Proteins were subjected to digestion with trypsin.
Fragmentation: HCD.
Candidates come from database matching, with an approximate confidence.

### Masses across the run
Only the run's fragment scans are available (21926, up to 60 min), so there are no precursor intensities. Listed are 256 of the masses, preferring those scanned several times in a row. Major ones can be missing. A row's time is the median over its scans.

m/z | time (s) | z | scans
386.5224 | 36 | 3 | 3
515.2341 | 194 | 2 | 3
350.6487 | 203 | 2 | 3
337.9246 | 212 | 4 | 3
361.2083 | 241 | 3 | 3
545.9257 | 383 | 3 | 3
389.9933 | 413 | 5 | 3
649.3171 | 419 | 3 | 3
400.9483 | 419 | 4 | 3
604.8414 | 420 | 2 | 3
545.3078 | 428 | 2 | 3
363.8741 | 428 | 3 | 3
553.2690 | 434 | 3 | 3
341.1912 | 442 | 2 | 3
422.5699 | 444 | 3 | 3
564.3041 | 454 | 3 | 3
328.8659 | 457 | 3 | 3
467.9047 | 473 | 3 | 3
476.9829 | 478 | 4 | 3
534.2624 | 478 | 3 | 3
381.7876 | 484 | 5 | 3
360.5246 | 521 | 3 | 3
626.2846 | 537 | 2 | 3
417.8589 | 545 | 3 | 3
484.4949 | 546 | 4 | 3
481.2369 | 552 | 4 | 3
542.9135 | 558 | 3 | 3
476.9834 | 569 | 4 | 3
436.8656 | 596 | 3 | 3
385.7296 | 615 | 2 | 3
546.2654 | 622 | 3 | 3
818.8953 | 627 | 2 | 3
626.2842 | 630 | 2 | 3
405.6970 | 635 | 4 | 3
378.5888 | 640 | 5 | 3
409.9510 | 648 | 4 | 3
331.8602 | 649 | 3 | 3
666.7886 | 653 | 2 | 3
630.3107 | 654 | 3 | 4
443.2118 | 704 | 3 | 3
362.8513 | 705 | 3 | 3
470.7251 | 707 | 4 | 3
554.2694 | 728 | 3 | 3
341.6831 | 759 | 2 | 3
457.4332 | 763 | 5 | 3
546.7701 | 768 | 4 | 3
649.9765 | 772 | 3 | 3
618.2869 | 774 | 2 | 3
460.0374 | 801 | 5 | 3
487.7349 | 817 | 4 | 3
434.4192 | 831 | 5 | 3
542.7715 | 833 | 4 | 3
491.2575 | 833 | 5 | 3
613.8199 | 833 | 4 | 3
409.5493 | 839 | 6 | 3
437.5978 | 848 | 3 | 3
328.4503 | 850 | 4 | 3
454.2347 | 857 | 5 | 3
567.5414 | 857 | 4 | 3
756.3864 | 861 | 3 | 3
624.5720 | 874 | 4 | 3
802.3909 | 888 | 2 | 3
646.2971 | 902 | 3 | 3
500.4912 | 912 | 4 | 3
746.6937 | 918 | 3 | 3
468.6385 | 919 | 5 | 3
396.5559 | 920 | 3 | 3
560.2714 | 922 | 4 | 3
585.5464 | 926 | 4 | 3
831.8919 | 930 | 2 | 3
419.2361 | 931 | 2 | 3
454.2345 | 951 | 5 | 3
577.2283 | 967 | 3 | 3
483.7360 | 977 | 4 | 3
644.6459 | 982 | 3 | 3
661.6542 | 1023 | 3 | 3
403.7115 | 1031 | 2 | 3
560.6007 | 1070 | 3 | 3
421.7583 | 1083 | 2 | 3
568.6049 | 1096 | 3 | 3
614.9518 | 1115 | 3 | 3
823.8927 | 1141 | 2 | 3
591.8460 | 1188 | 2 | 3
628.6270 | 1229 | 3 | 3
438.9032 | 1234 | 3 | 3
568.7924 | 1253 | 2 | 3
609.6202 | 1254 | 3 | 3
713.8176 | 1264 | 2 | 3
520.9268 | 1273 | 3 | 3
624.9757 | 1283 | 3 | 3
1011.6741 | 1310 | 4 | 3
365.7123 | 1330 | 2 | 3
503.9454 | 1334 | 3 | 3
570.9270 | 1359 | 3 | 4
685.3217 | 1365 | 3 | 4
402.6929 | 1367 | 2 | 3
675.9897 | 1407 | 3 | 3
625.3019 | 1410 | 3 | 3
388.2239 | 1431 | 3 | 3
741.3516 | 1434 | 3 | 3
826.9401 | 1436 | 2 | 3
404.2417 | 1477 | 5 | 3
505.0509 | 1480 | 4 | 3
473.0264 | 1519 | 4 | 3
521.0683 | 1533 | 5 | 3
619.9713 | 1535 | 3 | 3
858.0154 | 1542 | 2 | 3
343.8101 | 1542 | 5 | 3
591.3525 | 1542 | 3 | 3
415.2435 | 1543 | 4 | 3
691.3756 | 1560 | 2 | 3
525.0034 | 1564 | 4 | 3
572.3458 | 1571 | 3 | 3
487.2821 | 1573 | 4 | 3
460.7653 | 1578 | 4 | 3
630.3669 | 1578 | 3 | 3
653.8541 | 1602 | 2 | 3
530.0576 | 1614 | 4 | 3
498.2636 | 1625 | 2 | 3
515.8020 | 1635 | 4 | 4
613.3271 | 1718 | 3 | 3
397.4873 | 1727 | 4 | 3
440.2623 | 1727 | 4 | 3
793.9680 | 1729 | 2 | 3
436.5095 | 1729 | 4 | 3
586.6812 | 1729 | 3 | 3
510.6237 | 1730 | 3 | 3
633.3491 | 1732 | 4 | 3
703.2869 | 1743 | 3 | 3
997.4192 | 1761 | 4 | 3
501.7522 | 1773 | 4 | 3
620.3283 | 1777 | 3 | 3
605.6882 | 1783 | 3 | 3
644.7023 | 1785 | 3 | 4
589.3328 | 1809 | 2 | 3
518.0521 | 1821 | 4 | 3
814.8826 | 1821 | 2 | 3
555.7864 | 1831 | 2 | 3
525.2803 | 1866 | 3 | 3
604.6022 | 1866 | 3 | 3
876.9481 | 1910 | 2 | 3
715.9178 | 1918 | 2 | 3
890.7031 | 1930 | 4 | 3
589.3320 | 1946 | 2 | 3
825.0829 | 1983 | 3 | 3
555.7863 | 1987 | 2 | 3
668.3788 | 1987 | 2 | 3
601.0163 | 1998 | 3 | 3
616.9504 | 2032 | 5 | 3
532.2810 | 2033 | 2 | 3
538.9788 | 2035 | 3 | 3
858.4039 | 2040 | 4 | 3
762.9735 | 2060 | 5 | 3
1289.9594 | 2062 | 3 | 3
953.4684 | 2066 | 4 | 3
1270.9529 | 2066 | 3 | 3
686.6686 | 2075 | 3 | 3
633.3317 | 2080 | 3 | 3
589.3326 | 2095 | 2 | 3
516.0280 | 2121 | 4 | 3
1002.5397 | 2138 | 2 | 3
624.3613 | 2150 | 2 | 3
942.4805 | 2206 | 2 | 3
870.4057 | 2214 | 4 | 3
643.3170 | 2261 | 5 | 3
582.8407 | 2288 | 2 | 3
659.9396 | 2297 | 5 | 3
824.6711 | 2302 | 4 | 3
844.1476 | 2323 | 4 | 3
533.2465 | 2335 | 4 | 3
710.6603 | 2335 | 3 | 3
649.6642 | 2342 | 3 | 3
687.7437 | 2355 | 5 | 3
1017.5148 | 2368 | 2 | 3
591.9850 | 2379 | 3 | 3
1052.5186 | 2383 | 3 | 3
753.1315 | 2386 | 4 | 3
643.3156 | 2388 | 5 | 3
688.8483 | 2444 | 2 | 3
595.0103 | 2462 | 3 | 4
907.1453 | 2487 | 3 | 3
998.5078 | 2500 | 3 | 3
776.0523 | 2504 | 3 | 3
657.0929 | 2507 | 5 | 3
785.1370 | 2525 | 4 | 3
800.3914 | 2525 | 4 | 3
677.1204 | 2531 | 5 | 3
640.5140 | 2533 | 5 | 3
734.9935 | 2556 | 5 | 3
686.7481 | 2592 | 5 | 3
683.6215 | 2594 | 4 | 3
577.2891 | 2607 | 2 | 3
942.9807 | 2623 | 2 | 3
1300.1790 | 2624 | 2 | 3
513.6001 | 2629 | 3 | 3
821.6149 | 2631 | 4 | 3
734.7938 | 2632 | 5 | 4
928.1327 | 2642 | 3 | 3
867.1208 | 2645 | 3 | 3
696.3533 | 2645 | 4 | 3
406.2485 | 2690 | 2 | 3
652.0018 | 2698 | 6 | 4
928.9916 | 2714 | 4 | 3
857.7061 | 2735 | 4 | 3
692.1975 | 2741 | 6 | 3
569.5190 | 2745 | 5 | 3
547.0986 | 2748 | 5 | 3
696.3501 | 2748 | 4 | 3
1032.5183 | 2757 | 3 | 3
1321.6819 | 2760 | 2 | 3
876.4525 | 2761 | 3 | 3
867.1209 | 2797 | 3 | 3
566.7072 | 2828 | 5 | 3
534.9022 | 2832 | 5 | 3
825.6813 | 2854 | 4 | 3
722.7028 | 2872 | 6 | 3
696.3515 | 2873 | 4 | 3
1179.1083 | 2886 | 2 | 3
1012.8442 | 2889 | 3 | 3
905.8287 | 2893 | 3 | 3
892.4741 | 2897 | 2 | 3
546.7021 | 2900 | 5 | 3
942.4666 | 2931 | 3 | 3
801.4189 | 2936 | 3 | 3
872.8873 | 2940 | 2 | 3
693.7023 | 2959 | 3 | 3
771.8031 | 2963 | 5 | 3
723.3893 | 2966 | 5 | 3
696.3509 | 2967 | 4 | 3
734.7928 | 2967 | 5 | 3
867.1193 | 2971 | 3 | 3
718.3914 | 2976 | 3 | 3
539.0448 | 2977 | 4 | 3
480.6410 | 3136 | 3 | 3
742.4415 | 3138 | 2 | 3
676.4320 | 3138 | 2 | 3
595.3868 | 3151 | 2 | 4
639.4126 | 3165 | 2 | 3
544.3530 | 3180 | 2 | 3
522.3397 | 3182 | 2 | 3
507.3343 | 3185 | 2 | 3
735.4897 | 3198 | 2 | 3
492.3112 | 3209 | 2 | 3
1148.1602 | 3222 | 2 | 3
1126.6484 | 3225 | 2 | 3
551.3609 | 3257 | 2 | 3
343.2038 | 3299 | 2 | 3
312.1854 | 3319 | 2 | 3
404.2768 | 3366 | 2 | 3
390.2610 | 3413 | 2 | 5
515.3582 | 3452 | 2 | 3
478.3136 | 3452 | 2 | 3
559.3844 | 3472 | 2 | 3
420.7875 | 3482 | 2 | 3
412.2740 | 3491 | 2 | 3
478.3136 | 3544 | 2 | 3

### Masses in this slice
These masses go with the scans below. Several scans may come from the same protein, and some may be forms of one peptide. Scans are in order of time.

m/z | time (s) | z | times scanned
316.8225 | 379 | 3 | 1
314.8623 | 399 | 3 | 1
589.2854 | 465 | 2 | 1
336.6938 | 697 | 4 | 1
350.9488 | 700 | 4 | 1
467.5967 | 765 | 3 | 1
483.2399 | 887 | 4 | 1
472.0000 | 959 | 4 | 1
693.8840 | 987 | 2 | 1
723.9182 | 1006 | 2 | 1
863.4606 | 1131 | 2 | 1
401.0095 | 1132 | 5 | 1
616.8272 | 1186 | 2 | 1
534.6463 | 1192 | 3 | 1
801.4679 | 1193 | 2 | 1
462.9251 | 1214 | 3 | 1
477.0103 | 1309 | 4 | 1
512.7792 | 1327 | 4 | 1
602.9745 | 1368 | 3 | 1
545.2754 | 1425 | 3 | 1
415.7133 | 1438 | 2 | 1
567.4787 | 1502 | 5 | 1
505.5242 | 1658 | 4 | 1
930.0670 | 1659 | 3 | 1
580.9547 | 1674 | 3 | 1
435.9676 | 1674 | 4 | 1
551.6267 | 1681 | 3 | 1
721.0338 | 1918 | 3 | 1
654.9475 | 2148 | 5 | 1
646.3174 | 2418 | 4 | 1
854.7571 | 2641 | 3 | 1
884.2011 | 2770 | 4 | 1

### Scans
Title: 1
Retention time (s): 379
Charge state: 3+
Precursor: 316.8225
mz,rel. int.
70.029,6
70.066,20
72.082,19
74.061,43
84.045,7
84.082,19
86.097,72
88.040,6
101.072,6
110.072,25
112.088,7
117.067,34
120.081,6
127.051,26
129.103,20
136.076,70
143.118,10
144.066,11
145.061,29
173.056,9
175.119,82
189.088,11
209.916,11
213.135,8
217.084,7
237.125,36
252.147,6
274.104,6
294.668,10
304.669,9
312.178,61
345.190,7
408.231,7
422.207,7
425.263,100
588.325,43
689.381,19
Assignments:
74.061,immonium T
86.097,immonium L/I
88.040,immonium D
110.072,immonium H
112.088,immonium R-NH3
117.067,a2+
127.051,b2-H2O+
136.076,immonium Y
145.061,b2+
173.056,int GD
175.119,y1+
189.088,int DT-CO
213.135,y3++
217.084,int DT
274.104,int GDT
294.668,y4++
312.178,y2+
345.190,y5++
422.207,y7-H2O++
425.263,y3+
588.325,y4+
689.381,y5+
Ranked matches:
1) SGDTYLHR - 0.99

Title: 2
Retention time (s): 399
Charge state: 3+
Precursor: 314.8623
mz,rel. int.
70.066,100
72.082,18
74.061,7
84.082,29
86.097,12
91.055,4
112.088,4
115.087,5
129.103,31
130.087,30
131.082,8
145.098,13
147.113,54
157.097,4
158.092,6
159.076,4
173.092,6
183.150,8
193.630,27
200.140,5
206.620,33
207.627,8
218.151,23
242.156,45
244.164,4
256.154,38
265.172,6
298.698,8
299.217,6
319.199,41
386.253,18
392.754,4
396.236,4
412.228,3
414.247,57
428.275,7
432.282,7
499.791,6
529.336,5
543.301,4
Assignments:
70.066,immonium P
72.082,immonium V
74.061,y1++
84.082,immonium K-NH3
86.097,immonium L/I
112.088,immonium R-NH3
129.103,y1-H2O+
130.087,y1-NH3+
131.082,a2+
145.098,int TA-CO
147.113,y1+
158.092,b3++
159.076,b2+
173.092,int TA
200.140,y2-H2O+
207.627,b4++
218.151,y2+
256.154,b5++
265.172,y5++
319.199,y3+
386.253,a4+
392.754,y7++
396.236,b4-H2O+
414.247,b4+
428.275,y8++
432.282,y4+
529.336,y5+
Ranked matches:
1) SARVPITAK - 0.99

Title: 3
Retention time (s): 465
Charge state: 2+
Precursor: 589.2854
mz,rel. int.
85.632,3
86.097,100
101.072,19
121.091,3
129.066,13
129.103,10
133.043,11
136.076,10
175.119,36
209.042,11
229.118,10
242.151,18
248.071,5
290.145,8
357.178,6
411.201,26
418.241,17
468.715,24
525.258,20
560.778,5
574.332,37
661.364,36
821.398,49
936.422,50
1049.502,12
Assignments:
86.097,immonium L/I
101.072,a2+
129.066,b2+
133.043,immonium C(cam)
175.119,y1+
229.118,int LD
242.151,b3+
248.071,int C[Carbamidomethyl]S
290.145,y2+
357.178,b4+
411.201,y7++
418.241,y3+
468.715,y8++
525.258,y9++
560.778,y10++
574.332,y5+
661.364,y6+
821.398,y7+
936.422,y8+
1049.502,y9+
Ranked matches:
1) GALDC[Carbamidomethyl]SGVKDR - 0.99

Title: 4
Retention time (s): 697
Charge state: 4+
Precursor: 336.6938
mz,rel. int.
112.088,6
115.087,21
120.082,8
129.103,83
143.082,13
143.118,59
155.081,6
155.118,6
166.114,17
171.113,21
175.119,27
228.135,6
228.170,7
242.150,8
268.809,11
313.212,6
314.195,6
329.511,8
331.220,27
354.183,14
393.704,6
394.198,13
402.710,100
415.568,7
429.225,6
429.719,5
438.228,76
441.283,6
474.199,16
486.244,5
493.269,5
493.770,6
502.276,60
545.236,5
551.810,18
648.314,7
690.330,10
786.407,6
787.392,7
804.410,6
Assignments:
112.088,immonium R-NH3
115.087,int AA-CO
120.082,immonium F
143.082,int AA
143.118,a2+
155.081,int PG
166.114,y2++
171.113,b2+
175.119,y1+
228.170,int VK
242.150,b3+
268.809,y7+++
313.212,y2-H2O+
314.195,y2-NH3+
331.220,y2+
354.183,y6++
393.704,y7-H2O++
394.198,y7-NH3++
402.710,y7++
415.568,y12+++
429.225,y3-NH3+
429.719,y8-NH3++
438.228,y8++
474.199,int PGFGD
486.244,y4-NH3+
493.269,y9-H2O++
493.770,y9-H2O++ iso1
502.276,y9++
551.810,y10++
690.330,y6-NH3+
786.407,y7-H2O+
787.392,y7-NH3+
804.410,y7+
Ranked matches:
1) VAAVKAPGFGDRR - 0.99

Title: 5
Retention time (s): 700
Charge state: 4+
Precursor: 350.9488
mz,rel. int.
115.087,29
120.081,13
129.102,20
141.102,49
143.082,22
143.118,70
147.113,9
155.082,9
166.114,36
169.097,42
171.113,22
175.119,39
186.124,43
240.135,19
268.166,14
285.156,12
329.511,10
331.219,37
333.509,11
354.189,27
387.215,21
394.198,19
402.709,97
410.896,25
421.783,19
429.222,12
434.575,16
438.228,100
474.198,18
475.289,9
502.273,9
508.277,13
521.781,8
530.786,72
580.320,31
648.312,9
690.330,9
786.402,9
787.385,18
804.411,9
Against scan 4, the neutral mass is about 57.02 Da heavier. The peaks in common include scan 4's b2+, y1+, y2+, y2++, y7+, y7++ and y8++. Shifted by that mass, divided by the ion's charge: that scan's y9++ to 530.786, y10++ to 580.320, y12+++ to 434.575.
Assignments:
115.087,int AA-CO
120.081,immonium F
141.102,int AP-CO
143.082,int AA
143.118,a2+
155.082,int PG
166.114,y2++
169.097,int AP
171.113,b2+
175.119,y1+
331.219,y2+
387.215,y10+++
394.198,y7-NH3++
402.709,y7++
410.896,y11+++
429.222,y3-NH3+
434.575,y12+++
438.228,y8++
474.198,int PGFGD
521.781,y9-H2O++
530.786,y9++
580.320,y10++
690.330,y6-NH3+
786.402,y7-H2O+
787.385,y7-NH3+
804.411,y7+
Ranked matches:
1) VAAVK[Carbamidomethyl]APGFGDRR - 0.70

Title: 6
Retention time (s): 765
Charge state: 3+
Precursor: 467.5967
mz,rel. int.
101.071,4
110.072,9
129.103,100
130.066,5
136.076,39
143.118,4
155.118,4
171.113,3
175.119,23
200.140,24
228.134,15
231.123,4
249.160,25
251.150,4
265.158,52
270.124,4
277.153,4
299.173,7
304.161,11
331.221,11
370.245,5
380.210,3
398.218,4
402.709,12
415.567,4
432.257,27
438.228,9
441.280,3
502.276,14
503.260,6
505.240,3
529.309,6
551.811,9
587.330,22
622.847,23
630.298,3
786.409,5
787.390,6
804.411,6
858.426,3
Compared with scan 4, this peptide measures about 57.02 Da heavier. Shared peaks include scan 4's y1+, y2+, y7+, y7++, y8++, y9++, y10++ and y12+++. Moved by the same mass: scan 4's b2+ to 228.134, b3+ to 299.173.
Assignments:
129.103,a1+
143.118,int AV-CO
171.113,int AV
175.119,y1+
200.140,a2+
228.134,b2+
299.173,b3+
331.221,y2+
370.245,int AAVK
402.709,y7++
415.567,y12+++
438.228,y8++
502.276,y9++
551.811,y10++
587.330,y11++
622.847,y12++
630.298,int PGFGDR
786.409,y7-H2O+
787.390,y7-NH3+
804.411,y7+
858.426,y8-NH3+
Ranked matches:
1) [Carbamidomethyl]-VAAVKAPGFGDRR - 0.85

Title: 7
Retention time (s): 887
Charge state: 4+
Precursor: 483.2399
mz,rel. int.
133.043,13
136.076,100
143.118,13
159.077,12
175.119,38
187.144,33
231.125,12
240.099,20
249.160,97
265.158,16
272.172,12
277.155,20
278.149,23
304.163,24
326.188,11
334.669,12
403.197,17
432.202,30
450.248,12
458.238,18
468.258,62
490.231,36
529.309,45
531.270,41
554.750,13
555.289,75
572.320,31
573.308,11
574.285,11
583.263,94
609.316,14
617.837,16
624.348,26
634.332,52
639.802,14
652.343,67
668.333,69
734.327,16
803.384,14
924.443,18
Assignments:
133.043,immonium C(cam)
175.119,y1+
272.172,y2+
334.669,y5++
403.197,y6++
432.202,y3+
450.248,b4-H2O+
468.258,b4+
490.231,y8++
531.270,y4+
554.750,y9++
583.263,y10++
624.348,a6+
634.332,b6-H2O+
639.802,y11++
652.343,b6+
668.333,y5+
Ranked matches:
1) [Gln->pyro-Glu]-QRLSPSLGESSHHVC[Carbamidomethyl]PR - 0.99

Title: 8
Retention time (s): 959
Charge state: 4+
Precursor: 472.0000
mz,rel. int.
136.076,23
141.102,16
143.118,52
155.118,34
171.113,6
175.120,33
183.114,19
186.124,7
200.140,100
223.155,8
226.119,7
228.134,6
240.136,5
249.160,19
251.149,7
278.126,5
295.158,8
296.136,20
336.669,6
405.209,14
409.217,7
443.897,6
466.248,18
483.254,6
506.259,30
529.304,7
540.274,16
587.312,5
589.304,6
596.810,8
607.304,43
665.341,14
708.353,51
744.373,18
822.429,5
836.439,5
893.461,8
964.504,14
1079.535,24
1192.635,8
Assignments:
143.118,int IG-CO
171.113,int IG
175.120,y1+
186.124,int GK
200.140,a2+
223.155,int HI-CO
228.134,b2+
251.149,int HI
278.126,int SAH-H2O
296.136,int SAH
405.209,y3+
409.217,int ISAH
443.897,y12+++
506.259,y4+
540.274,y10++
589.304,y5-H2O+
596.810,y11++
607.304,y5+
665.341,y12++
708.353,y6+
744.373,y14++
836.439,y7+
893.461,y8+
964.504,y9+
1079.535,y10+
1192.635,y11+
Ranked matches:
1) NIGISAHIDAGKTTTTER - 0.99

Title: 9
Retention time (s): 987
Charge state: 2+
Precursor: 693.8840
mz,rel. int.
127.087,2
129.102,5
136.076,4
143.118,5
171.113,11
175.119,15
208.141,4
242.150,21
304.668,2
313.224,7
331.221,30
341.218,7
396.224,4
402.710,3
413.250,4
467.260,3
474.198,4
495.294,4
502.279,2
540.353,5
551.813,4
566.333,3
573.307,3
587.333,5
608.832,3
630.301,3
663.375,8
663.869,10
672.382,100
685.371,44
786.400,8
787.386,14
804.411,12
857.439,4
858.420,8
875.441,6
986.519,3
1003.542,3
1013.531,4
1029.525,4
Compared with scan 6, this peptide measures about 14.01 Da lighter. Shared peaks include that scan's y1+, y2+, y7+ and y7++.
Assignments:
143.118,a2+
171.113,b2+
175.119,y1+
242.150,b3+
313.224,a4+
331.221,y2+
341.218,b4+
402.710,y7++
413.250,int AAVK[Carbamyl]
474.198,int PGFGD
495.294,b5-NH3+
566.333,b6-NH3+
608.832,y11++
630.301,int PGFGDR
685.371,parent-NH3++
786.400,y7-H2O+
787.386,y7-NH3+
804.411,y7+
857.439,y8-H2O+
858.420,y8-NH3+
875.441,y8+
1029.525,y9-NH3+
Ranked matches:
1) VAAVK[Carbamyl]APGFGDRR - 0.85

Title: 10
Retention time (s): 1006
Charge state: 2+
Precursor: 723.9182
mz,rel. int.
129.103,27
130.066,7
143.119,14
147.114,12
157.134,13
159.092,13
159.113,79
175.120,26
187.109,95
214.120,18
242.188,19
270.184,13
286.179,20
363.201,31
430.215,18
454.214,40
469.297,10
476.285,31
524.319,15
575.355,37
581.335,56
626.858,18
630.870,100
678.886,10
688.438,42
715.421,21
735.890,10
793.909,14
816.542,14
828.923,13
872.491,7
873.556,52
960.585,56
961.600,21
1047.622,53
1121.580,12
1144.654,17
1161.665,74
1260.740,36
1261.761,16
Assignments:
159.113,a2+
175.120,y1+
187.109,b2+
214.120,int VN
242.188,int KL
286.179,b3+
363.201,y3+
476.285,y4+
524.319,y10++
575.355,y5+
581.335,y11++
630.870,y12++
688.438,y6+
816.542,y7+
872.491,b9+
873.556,y8+
960.585,y9+
1047.622,y10+
1161.665,y11+
1260.740,y12+
Ranked matches:
1) SVVNSSGKLVITSR - 0.99

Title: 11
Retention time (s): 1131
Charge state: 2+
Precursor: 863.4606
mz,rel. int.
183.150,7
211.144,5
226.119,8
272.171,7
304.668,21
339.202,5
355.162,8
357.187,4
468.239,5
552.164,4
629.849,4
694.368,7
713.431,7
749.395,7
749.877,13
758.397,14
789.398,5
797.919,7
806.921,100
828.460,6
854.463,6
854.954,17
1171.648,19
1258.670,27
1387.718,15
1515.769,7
Assignments:
183.150,a2+
211.144,b2+
226.119,int PQ
272.171,y2+
339.202,b3+
355.162,int PQE
468.239,b4+
629.849,y13++
694.368,y14++
713.431,y7+
749.395,y15-H2O++
749.877,y15-NH3++
758.397,y15++
797.919,y16-H2O++
806.921,y16++
828.460,y8+
854.463,parent-H2O++
854.954,parent-NH3++
1171.648,y12+
1258.670,y13+
1387.718,y14+
1515.769,y15+
Ranked matches:
1) IPQESGGTKDITGGLPR - 0.99

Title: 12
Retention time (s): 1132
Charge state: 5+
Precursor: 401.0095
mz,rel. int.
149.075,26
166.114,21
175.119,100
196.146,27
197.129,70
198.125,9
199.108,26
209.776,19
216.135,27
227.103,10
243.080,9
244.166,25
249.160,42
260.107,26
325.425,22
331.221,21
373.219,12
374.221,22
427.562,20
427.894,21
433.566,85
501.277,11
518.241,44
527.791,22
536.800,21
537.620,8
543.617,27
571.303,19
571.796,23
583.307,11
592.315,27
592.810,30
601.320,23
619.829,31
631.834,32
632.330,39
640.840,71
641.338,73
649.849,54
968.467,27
Assignments:
166.114,y2++
175.119,y1+
198.125,int SK-H2O
199.108,int PE-CO
216.135,int SK
227.103,int PE
243.080,b2-NH3+
260.107,b2+
331.221,y2+
433.566,y10+++
527.791,y8-H2O++
536.800,y8++
543.617,y13+++
592.315,y9-H2O++
592.810,y9-NH3++
601.320,y9++
640.840,y10-H2O++
641.338,y10-NH3++
649.849,y10++
Ranked matches:
1) MQIDSKPEELDRLDRR - 0.90

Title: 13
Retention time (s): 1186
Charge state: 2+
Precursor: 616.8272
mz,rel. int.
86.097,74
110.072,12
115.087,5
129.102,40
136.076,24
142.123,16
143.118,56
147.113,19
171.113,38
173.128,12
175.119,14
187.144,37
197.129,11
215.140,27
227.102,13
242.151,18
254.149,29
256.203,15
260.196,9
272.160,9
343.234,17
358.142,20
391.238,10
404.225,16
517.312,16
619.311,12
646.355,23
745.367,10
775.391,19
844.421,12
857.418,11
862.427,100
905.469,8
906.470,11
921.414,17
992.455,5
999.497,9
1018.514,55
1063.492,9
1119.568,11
Assignments:
86.097,immonium L/I
175.119,y1+
187.144,a2+
197.129,b2-H2O+
215.140,b2+
254.149,b3-H2O+
272.160,b3+
404.225,y4+
517.312,y5+
646.355,y6+
775.391,y7+
844.421,y8-H2O+
862.427,y8+
1018.514,y10+
1119.568,y11+
Ranked matches:
1) LTGVSEELGATR - 0.99
Probably mixed in: AVAAGMNPM[Oxidation]DLK (2+), giving y1+ 147.113, b2+ 171.113, b3+ 242.151, y2+ 260.196, y5+ 619.311, y8+ 921.414, y9+ 992.455, y10+ 1063.492

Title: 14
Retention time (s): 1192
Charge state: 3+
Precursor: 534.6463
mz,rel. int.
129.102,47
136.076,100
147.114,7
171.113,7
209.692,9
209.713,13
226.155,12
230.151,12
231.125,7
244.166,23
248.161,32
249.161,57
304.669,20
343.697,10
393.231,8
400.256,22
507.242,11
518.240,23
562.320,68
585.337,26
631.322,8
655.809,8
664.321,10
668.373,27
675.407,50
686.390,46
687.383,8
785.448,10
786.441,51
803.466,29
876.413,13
Assignments:
129.102,y1-H2O+
147.114,y1+
171.113,int AV
230.151,b2+
248.161,y2+
343.697,b7++
393.231,y8-H2O++
400.256,b4+
562.320,y6+
585.337,b6+
668.373,b7-H2O+
675.407,y7+
686.390,b7+
785.448,y8-H2O+
786.441,y8-NH3+
803.466,y8+
Ranked matches:
1) KTAVGQTIQIGSGITK - 0.99

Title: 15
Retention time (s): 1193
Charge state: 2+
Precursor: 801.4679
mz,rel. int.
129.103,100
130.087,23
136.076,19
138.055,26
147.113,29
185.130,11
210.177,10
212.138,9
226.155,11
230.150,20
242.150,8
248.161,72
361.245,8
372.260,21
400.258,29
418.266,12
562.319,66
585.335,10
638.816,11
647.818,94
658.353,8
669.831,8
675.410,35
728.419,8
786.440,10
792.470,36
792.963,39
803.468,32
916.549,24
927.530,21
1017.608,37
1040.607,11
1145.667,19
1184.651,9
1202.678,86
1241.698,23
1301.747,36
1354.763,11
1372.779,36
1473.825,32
Same neutral mass as scan 14, at another charge and at about the same time. Recurring here: scan 14's b2+, b4+, b6+, y1+, y2+, y6+, y7+ and y8+.
Assignments:
129.103,y1-H2O+
130.087,y1-NH3+
147.113,y1+
212.138,b2-H2O+
230.150,b2+
242.150,int IQ
248.161,y2+
361.245,y3+
372.260,a4+
400.258,b4+
418.266,y4+
562.319,y6+
585.335,b6+
675.410,y7+
728.419,b15++
786.440,y8-NH3+
792.470,parent-H2O++
792.963,parent-NH3++
803.468,y8+
916.549,y9+
927.530,b9+
1017.608,y10+
1040.607,b10+
1145.667,y11+
1184.651,b12+
1202.678,y12+
1241.698,b13+
1301.747,y13+
1354.763,b14+
1372.779,y14+
1473.825,y15+
Ranked matches:
1) KTAVGQTIQIGSGITK - 0.99

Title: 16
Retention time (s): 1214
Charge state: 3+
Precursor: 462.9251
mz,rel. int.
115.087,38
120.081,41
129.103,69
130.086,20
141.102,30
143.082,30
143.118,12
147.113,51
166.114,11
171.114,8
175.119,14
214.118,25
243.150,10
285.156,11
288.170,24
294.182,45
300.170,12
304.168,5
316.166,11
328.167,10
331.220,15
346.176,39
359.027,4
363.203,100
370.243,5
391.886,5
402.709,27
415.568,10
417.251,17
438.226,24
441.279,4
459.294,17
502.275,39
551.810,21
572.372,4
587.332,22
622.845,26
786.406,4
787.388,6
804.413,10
The same neutral mass as scan 9, at another charge, but 4 min later. A modification may sit on another residue here, which would move the fragments between the two sites. The peaks in common include scan 9's y1+, y2+, y7+ and y7++.
Assignments:
115.087,a1+
120.081,immonium F
143.082,b1+
143.118,int AV-CO
166.114,y2++
171.114,int AV
175.119,y1+
214.118,b2+
285.156,b3+
331.220,y2+
370.243,int AAVK
391.886,y11+++
402.709,y7++
415.568,y12+++
438.226,y8++
502.275,y9++
551.810,y10++
587.332,y11++
622.845,y12++
786.406,y7-H2O+
787.388,y7-NH3+
804.413,y7+
Ranked matches:
1) [Carbamyl]-VAAVKAPGFGDRR - 0.85

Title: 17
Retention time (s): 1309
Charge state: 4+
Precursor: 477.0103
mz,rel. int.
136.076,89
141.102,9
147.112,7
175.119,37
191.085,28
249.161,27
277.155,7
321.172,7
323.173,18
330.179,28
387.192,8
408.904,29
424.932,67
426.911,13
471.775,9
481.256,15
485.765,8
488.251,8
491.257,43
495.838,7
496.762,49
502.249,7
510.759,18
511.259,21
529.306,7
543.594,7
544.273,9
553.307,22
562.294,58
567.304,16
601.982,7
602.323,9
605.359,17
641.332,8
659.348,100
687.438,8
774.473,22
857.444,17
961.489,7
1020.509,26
Assignments:
136.076,immonium Y
175.119,y1+
249.161,int LY-CO
277.155,int LY
321.172,y6-H2O++
330.179,y6++
491.257,y4+
502.249,b8-NH3++
510.759,b8++
511.259,b8++ iso1
562.294,y5+
567.304,b9++
641.332,y6-H2O+
659.348,y6+
857.444,b7+
1020.509,b8+
Ranked matches:
1) DKRTENLYILPASQTR - 0.90

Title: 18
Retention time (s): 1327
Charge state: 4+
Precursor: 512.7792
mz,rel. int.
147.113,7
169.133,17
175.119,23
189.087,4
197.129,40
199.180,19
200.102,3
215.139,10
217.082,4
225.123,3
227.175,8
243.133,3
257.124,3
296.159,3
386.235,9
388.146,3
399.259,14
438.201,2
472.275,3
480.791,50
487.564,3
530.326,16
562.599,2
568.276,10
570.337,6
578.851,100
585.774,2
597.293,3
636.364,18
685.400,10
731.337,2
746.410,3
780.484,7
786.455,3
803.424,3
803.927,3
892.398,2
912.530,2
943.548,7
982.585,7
Assignments:
169.133,int PV-CO
175.119,y1+
189.087,int SE-CO
197.129,int PV
199.180,a2+
217.082,int SE
227.175,b2+
386.235,y10+++
388.146,int SENG
399.259,y7++
472.275,y8-NH3++
480.791,y8++
530.326,y9++
570.337,y10-NH3++
578.851,y10++
597.293,b6-NH3+
636.364,y11++
746.410,y13++
780.484,y7-NH3+
803.424,y14++
803.927,y14++ iso1
892.398,b8+
943.548,y8-NH3+
Ranked matches:
1) LLSENGYDPVYGARPLKR - 0.99

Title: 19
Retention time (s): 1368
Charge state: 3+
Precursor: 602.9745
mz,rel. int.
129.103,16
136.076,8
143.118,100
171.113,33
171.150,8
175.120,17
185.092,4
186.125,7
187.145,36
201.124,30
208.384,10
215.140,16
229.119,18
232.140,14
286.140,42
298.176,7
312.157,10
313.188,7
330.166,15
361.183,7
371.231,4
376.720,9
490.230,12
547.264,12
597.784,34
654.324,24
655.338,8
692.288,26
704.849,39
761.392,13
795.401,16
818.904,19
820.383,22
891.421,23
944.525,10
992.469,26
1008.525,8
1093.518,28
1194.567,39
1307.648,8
Assignments:
143.118,a2+
171.113,b2+
175.120,y1+
187.145,int IT-CO
201.124,int LD-CO
215.140,int IT
229.119,int LD
232.140,y2+
286.140,b3+
312.157,int DIT-H2O
330.166,int DIT
361.183,y3+
490.230,y4+
547.264,y10++
597.784,y11++
654.324,y12++
692.288,y6+
704.849,y13++
761.392,y14++
818.904,y15++
820.383,y7+
891.421,y8+
992.469,y9+
1093.518,y10+
1194.567,y11+
1307.648,y12+
Ranked matches:
1) GLDITITTTAKSDEEGR - 0.99

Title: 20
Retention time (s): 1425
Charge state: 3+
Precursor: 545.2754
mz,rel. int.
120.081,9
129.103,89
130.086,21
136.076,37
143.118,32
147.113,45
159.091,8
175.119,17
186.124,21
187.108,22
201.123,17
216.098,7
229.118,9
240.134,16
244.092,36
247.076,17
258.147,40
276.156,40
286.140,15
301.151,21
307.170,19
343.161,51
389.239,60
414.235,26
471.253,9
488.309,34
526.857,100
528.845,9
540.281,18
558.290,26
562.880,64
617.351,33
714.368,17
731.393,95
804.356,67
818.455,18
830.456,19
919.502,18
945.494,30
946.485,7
Assignments:
129.103,y1-H2O+
130.086,y1-NH3+
147.113,y1+
186.124,b2+
201.123,int DL-CO
216.098,int NE-CO
229.118,int DL
244.092,int NE
247.076,int MD
258.147,y2-H2O+
276.156,y2+
286.140,int DLG
301.151,b3+
343.161,int VNE
389.239,y3+
414.235,b4+
471.253,b5+
488.309,y4+
540.281,b6-H2O+
558.290,b6+
617.351,y5+
714.368,y6-NH3+
731.393,y6+
804.356,b8+
830.456,y7+
945.494,y8+
Ranked matches:
1) GKDLGSMDVNEVIEK - 0.99

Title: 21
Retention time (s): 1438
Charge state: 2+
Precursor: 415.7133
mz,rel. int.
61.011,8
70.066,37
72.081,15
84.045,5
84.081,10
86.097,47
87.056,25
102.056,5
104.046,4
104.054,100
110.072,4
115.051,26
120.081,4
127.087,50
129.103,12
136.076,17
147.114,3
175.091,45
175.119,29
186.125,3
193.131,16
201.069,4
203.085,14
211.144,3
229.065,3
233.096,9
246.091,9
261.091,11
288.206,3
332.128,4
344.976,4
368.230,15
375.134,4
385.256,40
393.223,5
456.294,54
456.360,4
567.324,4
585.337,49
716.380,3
Assignments:
70.066,immonium P
84.045,immonium E-H2O
86.097,immonium L/I
87.056,a1+
102.056,immonium E
104.054,immonium M
115.051,b1+
175.119,y1+
211.144,int PL
233.096,int ME-CO
246.091,b2+
261.091,int ME
288.206,y2+
332.128,int MEA
368.230,y3-NH3+
375.134,b3+
385.256,y3+
456.294,y4+
567.324,y5-H2O+
585.337,y5+
716.380,y6+
Ranked matches:
1) [Carbamyl]-AMEAPLR - 0.85

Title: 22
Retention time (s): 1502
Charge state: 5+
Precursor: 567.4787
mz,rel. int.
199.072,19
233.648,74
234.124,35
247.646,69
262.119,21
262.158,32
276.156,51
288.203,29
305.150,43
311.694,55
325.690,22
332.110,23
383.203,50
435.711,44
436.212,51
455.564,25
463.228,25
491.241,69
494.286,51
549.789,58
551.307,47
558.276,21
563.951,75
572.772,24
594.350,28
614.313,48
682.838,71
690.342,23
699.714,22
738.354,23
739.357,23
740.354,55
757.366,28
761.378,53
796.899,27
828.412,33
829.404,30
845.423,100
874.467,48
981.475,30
Assignments:
247.646,b4++
276.156,b5++
325.690,b6++
332.110,int DTD
383.203,b7++
455.564,y11+++
463.228,int PLDH
491.241,b9++
494.286,b4+
549.789,y9++
551.307,b5+
563.951,y14+++
572.772,b10++
614.313,y10++
682.838,y11++
740.354,y12++
796.899,y13++
845.423,y14++
981.475,b9+
Ranked matches:
1) VRTHGVDTDYPLDHEFITGGEYRR - 0.90

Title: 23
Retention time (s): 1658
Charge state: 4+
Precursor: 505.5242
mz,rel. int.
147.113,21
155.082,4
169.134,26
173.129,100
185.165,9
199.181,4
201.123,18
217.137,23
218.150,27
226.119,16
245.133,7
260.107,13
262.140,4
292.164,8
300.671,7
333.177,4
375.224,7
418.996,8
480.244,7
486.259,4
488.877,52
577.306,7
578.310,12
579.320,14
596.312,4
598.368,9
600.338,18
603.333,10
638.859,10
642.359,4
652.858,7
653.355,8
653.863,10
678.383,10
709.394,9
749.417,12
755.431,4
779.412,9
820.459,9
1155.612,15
Assignments:
147.113,y1+
173.129,a2+
201.123,b2+
217.137,int IM-CO
218.150,y2+
245.133,int IM
260.107,int MQ
292.164,int YK
333.177,y3+
480.244,y4+
577.306,int PTHAAV
578.310,y11++
579.320,y5+
642.359,y12++
678.383,y6+
749.417,y7+
779.412,y14-NH3++
820.459,y8+
1155.612,y11+
Ranked matches:
1) SLIMQYKPTHAAVVFDAK - 0.99

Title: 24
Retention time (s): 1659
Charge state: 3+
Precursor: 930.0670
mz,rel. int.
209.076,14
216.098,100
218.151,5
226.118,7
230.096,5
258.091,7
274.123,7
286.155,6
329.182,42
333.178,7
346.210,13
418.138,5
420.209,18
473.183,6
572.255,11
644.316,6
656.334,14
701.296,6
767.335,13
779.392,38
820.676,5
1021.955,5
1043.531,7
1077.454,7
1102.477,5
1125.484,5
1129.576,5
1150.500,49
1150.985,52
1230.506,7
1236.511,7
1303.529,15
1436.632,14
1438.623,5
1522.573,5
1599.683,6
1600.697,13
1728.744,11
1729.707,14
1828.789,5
Assignments:
216.098,b2+
230.096,int C[Carbamidomethyl]P-CO
258.091,int C[Carbamidomethyl]P
274.123,int LC[Carbamidomethyl]
329.182,b3+
333.178,y3+
420.209,y4+
473.183,int PC[Carbamidomethyl]GSA
779.392,y7+
820.676,y21+++
1021.955,y18++
1150.500,y20++
1230.506,y21++
1236.511,y10+
1436.632,y12+
1599.683,y13+
1728.744,y14+
Ranked matches:
1) SQLC[Carbamidomethyl]PC[Carbamidomethyl]GSAVEYSLC[Carbamidomethyl]C[Carbamidomethyl]HPYVSGEK - 0.90

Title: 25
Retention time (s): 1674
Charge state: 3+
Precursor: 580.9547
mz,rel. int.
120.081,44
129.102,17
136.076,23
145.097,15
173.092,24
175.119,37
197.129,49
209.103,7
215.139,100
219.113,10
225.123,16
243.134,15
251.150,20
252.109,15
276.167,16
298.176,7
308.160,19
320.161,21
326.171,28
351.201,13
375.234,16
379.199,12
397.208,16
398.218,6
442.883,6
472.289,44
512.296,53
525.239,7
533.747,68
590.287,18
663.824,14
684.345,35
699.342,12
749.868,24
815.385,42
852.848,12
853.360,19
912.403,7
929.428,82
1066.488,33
Assignments:
120.081,immonium F
145.097,int TA-CO
173.092,int TA
175.119,y1+
215.139,a2+
219.113,int AF
225.123,b2-H2O+
243.134,b2+
251.150,int LH
252.109,int HN
276.167,y2+
320.161,int TAF
326.171,b3-H2O+
375.234,y3+
397.208,b4-H2O+
398.218,int FLH
512.296,y4+
525.239,y9-NH3++
533.747,y9++
590.287,y10++
663.824,y11++
684.345,y6+
699.342,y12++
749.868,y13++
815.385,y7+
912.403,y8-NH3+
929.428,y8+
1066.488,y9+
Ranked matches:
1) ELTAFLHNMGDHVTR - 0.99

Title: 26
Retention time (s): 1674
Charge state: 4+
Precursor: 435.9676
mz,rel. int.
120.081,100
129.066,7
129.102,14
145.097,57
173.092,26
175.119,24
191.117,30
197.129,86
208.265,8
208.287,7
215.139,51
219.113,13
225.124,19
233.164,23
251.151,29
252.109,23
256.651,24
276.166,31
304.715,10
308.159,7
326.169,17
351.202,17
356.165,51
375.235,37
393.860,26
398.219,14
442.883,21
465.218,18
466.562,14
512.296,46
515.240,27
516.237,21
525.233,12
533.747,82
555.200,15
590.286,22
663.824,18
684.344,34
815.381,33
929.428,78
Same neutral mass as scan 25, in a different charge state and at about the same time. Shared peaks include that scan's y3+, y4+, y6+, y7+, y8+, y9++, y10++ and y11++.
Assignments:
120.081,immonium F
145.097,int TA-CO
173.092,int TA
175.119,y1+
191.117,int AF-CO
215.139,a2+
219.113,int AF
225.124,b2-H2O+
251.151,int LH
252.109,int HN
256.651,y4++
276.166,y2+
326.169,b3-H2O+
356.165,y9+++
375.235,y3+
393.860,y10+++
398.219,int FLH
442.883,y11+++
465.218,y8++
466.562,y12+++
512.296,y4+
525.233,y9-NH3++
533.747,y9++
590.286,y10++
663.824,y11++
684.344,y6+
815.381,y7+
929.428,y8+
Ranked matches:
1) ELTAFLHNMGDHVTR - 0.99

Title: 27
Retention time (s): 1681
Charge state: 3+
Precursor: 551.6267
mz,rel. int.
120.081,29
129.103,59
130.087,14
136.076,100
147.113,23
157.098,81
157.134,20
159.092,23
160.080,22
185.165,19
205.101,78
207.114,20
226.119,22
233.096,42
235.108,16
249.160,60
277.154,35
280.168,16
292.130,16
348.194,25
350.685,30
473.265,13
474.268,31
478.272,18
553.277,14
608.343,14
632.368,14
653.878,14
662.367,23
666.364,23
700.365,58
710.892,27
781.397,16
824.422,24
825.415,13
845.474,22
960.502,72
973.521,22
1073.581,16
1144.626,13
Assignments:
205.101,a2+
233.096,b2+
350.685,y6++
474.268,y4+
608.343,int PPGLDK
662.367,y12++
700.365,y6+
710.892,y13++
Ranked matches:
1) MTPPGLDKLPEAVER - 0.90

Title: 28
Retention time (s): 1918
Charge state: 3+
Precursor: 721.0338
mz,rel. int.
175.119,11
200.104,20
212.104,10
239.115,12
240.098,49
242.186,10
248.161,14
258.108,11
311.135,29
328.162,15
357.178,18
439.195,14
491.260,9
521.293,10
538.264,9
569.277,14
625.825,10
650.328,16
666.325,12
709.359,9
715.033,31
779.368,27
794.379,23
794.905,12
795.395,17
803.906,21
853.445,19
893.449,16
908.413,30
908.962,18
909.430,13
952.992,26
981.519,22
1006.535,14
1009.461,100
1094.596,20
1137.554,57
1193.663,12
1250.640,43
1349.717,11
Assignments:
175.119,y1+
200.104,int QA
239.115,b2-H2O+
240.098,b2-NH3+
242.186,int LK
258.108,int EQ
311.135,b3-NH3+
328.162,b3+
357.178,int QVE
439.195,b4-NH3+
538.264,b5-NH3+
569.277,y9++
625.825,y10++
650.328,y5+
666.325,b6-H2O+
715.033,parent-H2O+++
779.368,y6+
794.379,b7-H2O+
794.905,y13-H2O++
795.395,y13-NH3++
803.906,y13++
853.445,y14++
893.449,b8-H2O+
908.413,y7+
908.962,y15-NH3++
952.992,y16++
1006.535,b9-H2O+
1009.461,y8+
1137.554,y9+
1250.640,y10+
1349.717,y11+
Ranked matches:
1) QQAQVEQVLKTEEEQFAR - 0.99

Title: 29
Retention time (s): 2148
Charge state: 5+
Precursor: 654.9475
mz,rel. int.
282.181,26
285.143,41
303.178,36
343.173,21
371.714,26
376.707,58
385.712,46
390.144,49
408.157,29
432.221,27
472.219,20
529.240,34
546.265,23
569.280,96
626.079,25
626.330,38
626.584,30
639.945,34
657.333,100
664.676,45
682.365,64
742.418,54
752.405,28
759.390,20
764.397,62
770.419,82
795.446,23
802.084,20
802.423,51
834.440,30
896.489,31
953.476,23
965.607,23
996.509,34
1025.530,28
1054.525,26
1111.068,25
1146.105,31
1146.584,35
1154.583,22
Assignments:
282.181,int PLA
285.143,y4++
303.178,y2+
343.173,b3+
376.707,b7-H2O++
385.712,b7++
432.221,y3+
472.219,b4+
529.240,b5+
569.280,y4+
657.333,b6+
664.676,y17+++
682.365,y5+
742.418,a7+
752.405,b7-H2O+
764.397,y20+++
770.419,b7+
795.446,y6+
802.084,y21+++
802.423,y21+++ iso1
834.440,y22+++
896.489,y7+
996.509,y17++
1025.530,y8+
1146.105,y20++
1154.583,y9+
Ranked matches:
1) RADEGKLPLALDSRPPSEALEETLLHEQR - 0.99

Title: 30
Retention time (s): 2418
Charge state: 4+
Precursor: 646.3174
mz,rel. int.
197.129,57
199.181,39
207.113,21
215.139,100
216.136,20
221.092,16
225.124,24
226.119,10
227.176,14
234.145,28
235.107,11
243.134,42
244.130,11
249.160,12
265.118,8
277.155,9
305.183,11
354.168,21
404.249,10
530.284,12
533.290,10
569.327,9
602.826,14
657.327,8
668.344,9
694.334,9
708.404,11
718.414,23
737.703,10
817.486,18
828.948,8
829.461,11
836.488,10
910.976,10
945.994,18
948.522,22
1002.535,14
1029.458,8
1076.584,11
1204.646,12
Assignments:
215.139,a2+
216.136,y2-H2O+
225.124,b2-H2O+
234.145,y2+
243.134,b2+
244.130,int DK
305.183,y3+
354.168,b3-H2O+
404.249,y4+
530.284,y9-NH3++
533.290,y5+
602.826,y11++
668.344,y12++
718.414,y6+
737.703,y19+++
817.486,y7+
948.522,y8+
1076.584,y9+
1204.646,y11+
Ranked matches:
1) EIELEDKFENMGAQMVK[Carbamidomethyl]EVASK - 0.85

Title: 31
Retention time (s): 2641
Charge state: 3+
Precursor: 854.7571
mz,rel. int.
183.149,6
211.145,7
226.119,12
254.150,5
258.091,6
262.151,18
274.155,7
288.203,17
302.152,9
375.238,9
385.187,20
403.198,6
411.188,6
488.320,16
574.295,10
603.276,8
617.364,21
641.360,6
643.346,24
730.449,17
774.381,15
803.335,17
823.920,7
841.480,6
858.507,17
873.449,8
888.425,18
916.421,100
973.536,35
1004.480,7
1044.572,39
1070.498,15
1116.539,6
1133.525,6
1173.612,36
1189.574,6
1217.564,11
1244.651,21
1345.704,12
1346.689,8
Assignments:
183.149,int LP-CO
211.145,int LP
262.151,y2+
302.152,int PGF
375.238,y3+
403.198,int PGFT
488.320,y4+
603.276,int PGFTAE
617.364,y5+
730.449,y6+
803.335,b6+
823.920,y15++
841.480,y7-NH3+
858.507,y7+
888.425,a7+
916.421,b7+
973.536,y8+
1044.572,y9+
1070.498,b9+
1173.612,y10+
1189.574,a10+
1217.564,b10+
1244.651,y11+
1345.704,y12+
Ranked matches:
1) C[Carbamidomethyl]DERELLPGFTAEADQLELLSR - 0.99

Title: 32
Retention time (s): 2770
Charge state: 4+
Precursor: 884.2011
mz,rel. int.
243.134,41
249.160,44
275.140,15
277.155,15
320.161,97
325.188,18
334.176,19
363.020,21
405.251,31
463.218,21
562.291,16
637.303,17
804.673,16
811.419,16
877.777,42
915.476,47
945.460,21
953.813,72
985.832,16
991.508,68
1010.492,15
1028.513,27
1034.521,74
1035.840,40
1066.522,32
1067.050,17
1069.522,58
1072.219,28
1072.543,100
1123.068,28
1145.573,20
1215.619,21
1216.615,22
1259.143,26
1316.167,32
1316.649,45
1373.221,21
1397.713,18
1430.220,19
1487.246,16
Assignments:
243.134,int IE
277.155,y2-NH3+
320.161,b3+
334.176,int GYI
463.218,int GYIE
562.291,b5+
637.303,y10++
877.777,y22+++
915.476,y23+++
945.460,y15++
953.813,y24+++
991.508,y25+++
1034.521,y26+++
1066.522,y17++
1072.219,y27+++
1123.068,y18++
1145.573,y29+++
1215.619,y20++
1259.143,y21++
1316.167,y22++
1430.220,y24++
Ranked matches:
1) VGYIELDLNSGKILESFRPEERFPMMSTFK - 0.90

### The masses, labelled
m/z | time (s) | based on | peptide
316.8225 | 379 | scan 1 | SGDTYLHR
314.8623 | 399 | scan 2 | SARVPITAK
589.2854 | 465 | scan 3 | GALDC[Carbamidomethyl]SGVKDR
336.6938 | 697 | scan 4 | VAAVKAPGFGDRR
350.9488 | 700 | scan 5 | VAAVK[Carbamidomethyl]APGFGDRR (uncertain)
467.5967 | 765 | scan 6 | [Carbamidomethyl]-VAAVKAPGFGDRR
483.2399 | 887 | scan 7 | [Gln->pyro-Glu]-QRLSPSLGESSHHVC[Carbamidomethyl]PR
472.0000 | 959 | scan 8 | NIGISAHIDAGKTTTTER
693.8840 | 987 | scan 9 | VAAVK[Carbamyl]APGFGDRR
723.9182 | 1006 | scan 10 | SVVNSSGKLVITSR
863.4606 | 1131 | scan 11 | IPQESGGTKDITGGLPR
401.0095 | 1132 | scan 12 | MQIDSKPEELDRLDRR
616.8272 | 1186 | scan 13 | LTGVSEELGATR
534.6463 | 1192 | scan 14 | KTAVGQTIQIGSGITK
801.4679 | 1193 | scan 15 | KTAVGQTIQIGSGITK
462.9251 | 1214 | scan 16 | [Carbamyl]-VAAVKAPGFGDRR
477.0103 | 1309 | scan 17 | DKRTENLYILPASQTR
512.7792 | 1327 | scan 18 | LLSENGYDPVYGARPLKR
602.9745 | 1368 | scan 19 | GLDITITTTAKSDEEGR
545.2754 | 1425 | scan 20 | GKDLGSMDVNEVIEK
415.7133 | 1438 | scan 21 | [Carbamyl]-AMEAPLR
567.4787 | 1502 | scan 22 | VRTHGVDTDYPLDHEFITGGEYRR
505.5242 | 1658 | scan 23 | SLIMQYKPTHAAVVFDAK
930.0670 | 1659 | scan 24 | SQLC[Carbamidomethyl]PC[Carbamidomethyl]GSAVEYSLC[Carbamidomethyl]C[Carbamidomethyl]HPYVSGEK
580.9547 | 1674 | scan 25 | ELTAFLHNMGDHVTR
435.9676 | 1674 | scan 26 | ELTAFLHNMGDHVTR
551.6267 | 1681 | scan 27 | MTPPGLDKLPEAVER
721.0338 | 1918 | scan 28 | QQAQVEQVLKTEEEQFAR
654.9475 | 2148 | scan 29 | RADEGKLPLALDSRPPSEALEETLLHEQR
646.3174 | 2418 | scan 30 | EIELEDKFENMGAQMVK[Carbamidomethyl]EVASK
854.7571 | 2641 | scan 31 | C[Carbamidomethyl]DERELLPGFTAEADQLELLSR
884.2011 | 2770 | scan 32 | VGYIELDLNSGKILESFRPEERFPMMSTFK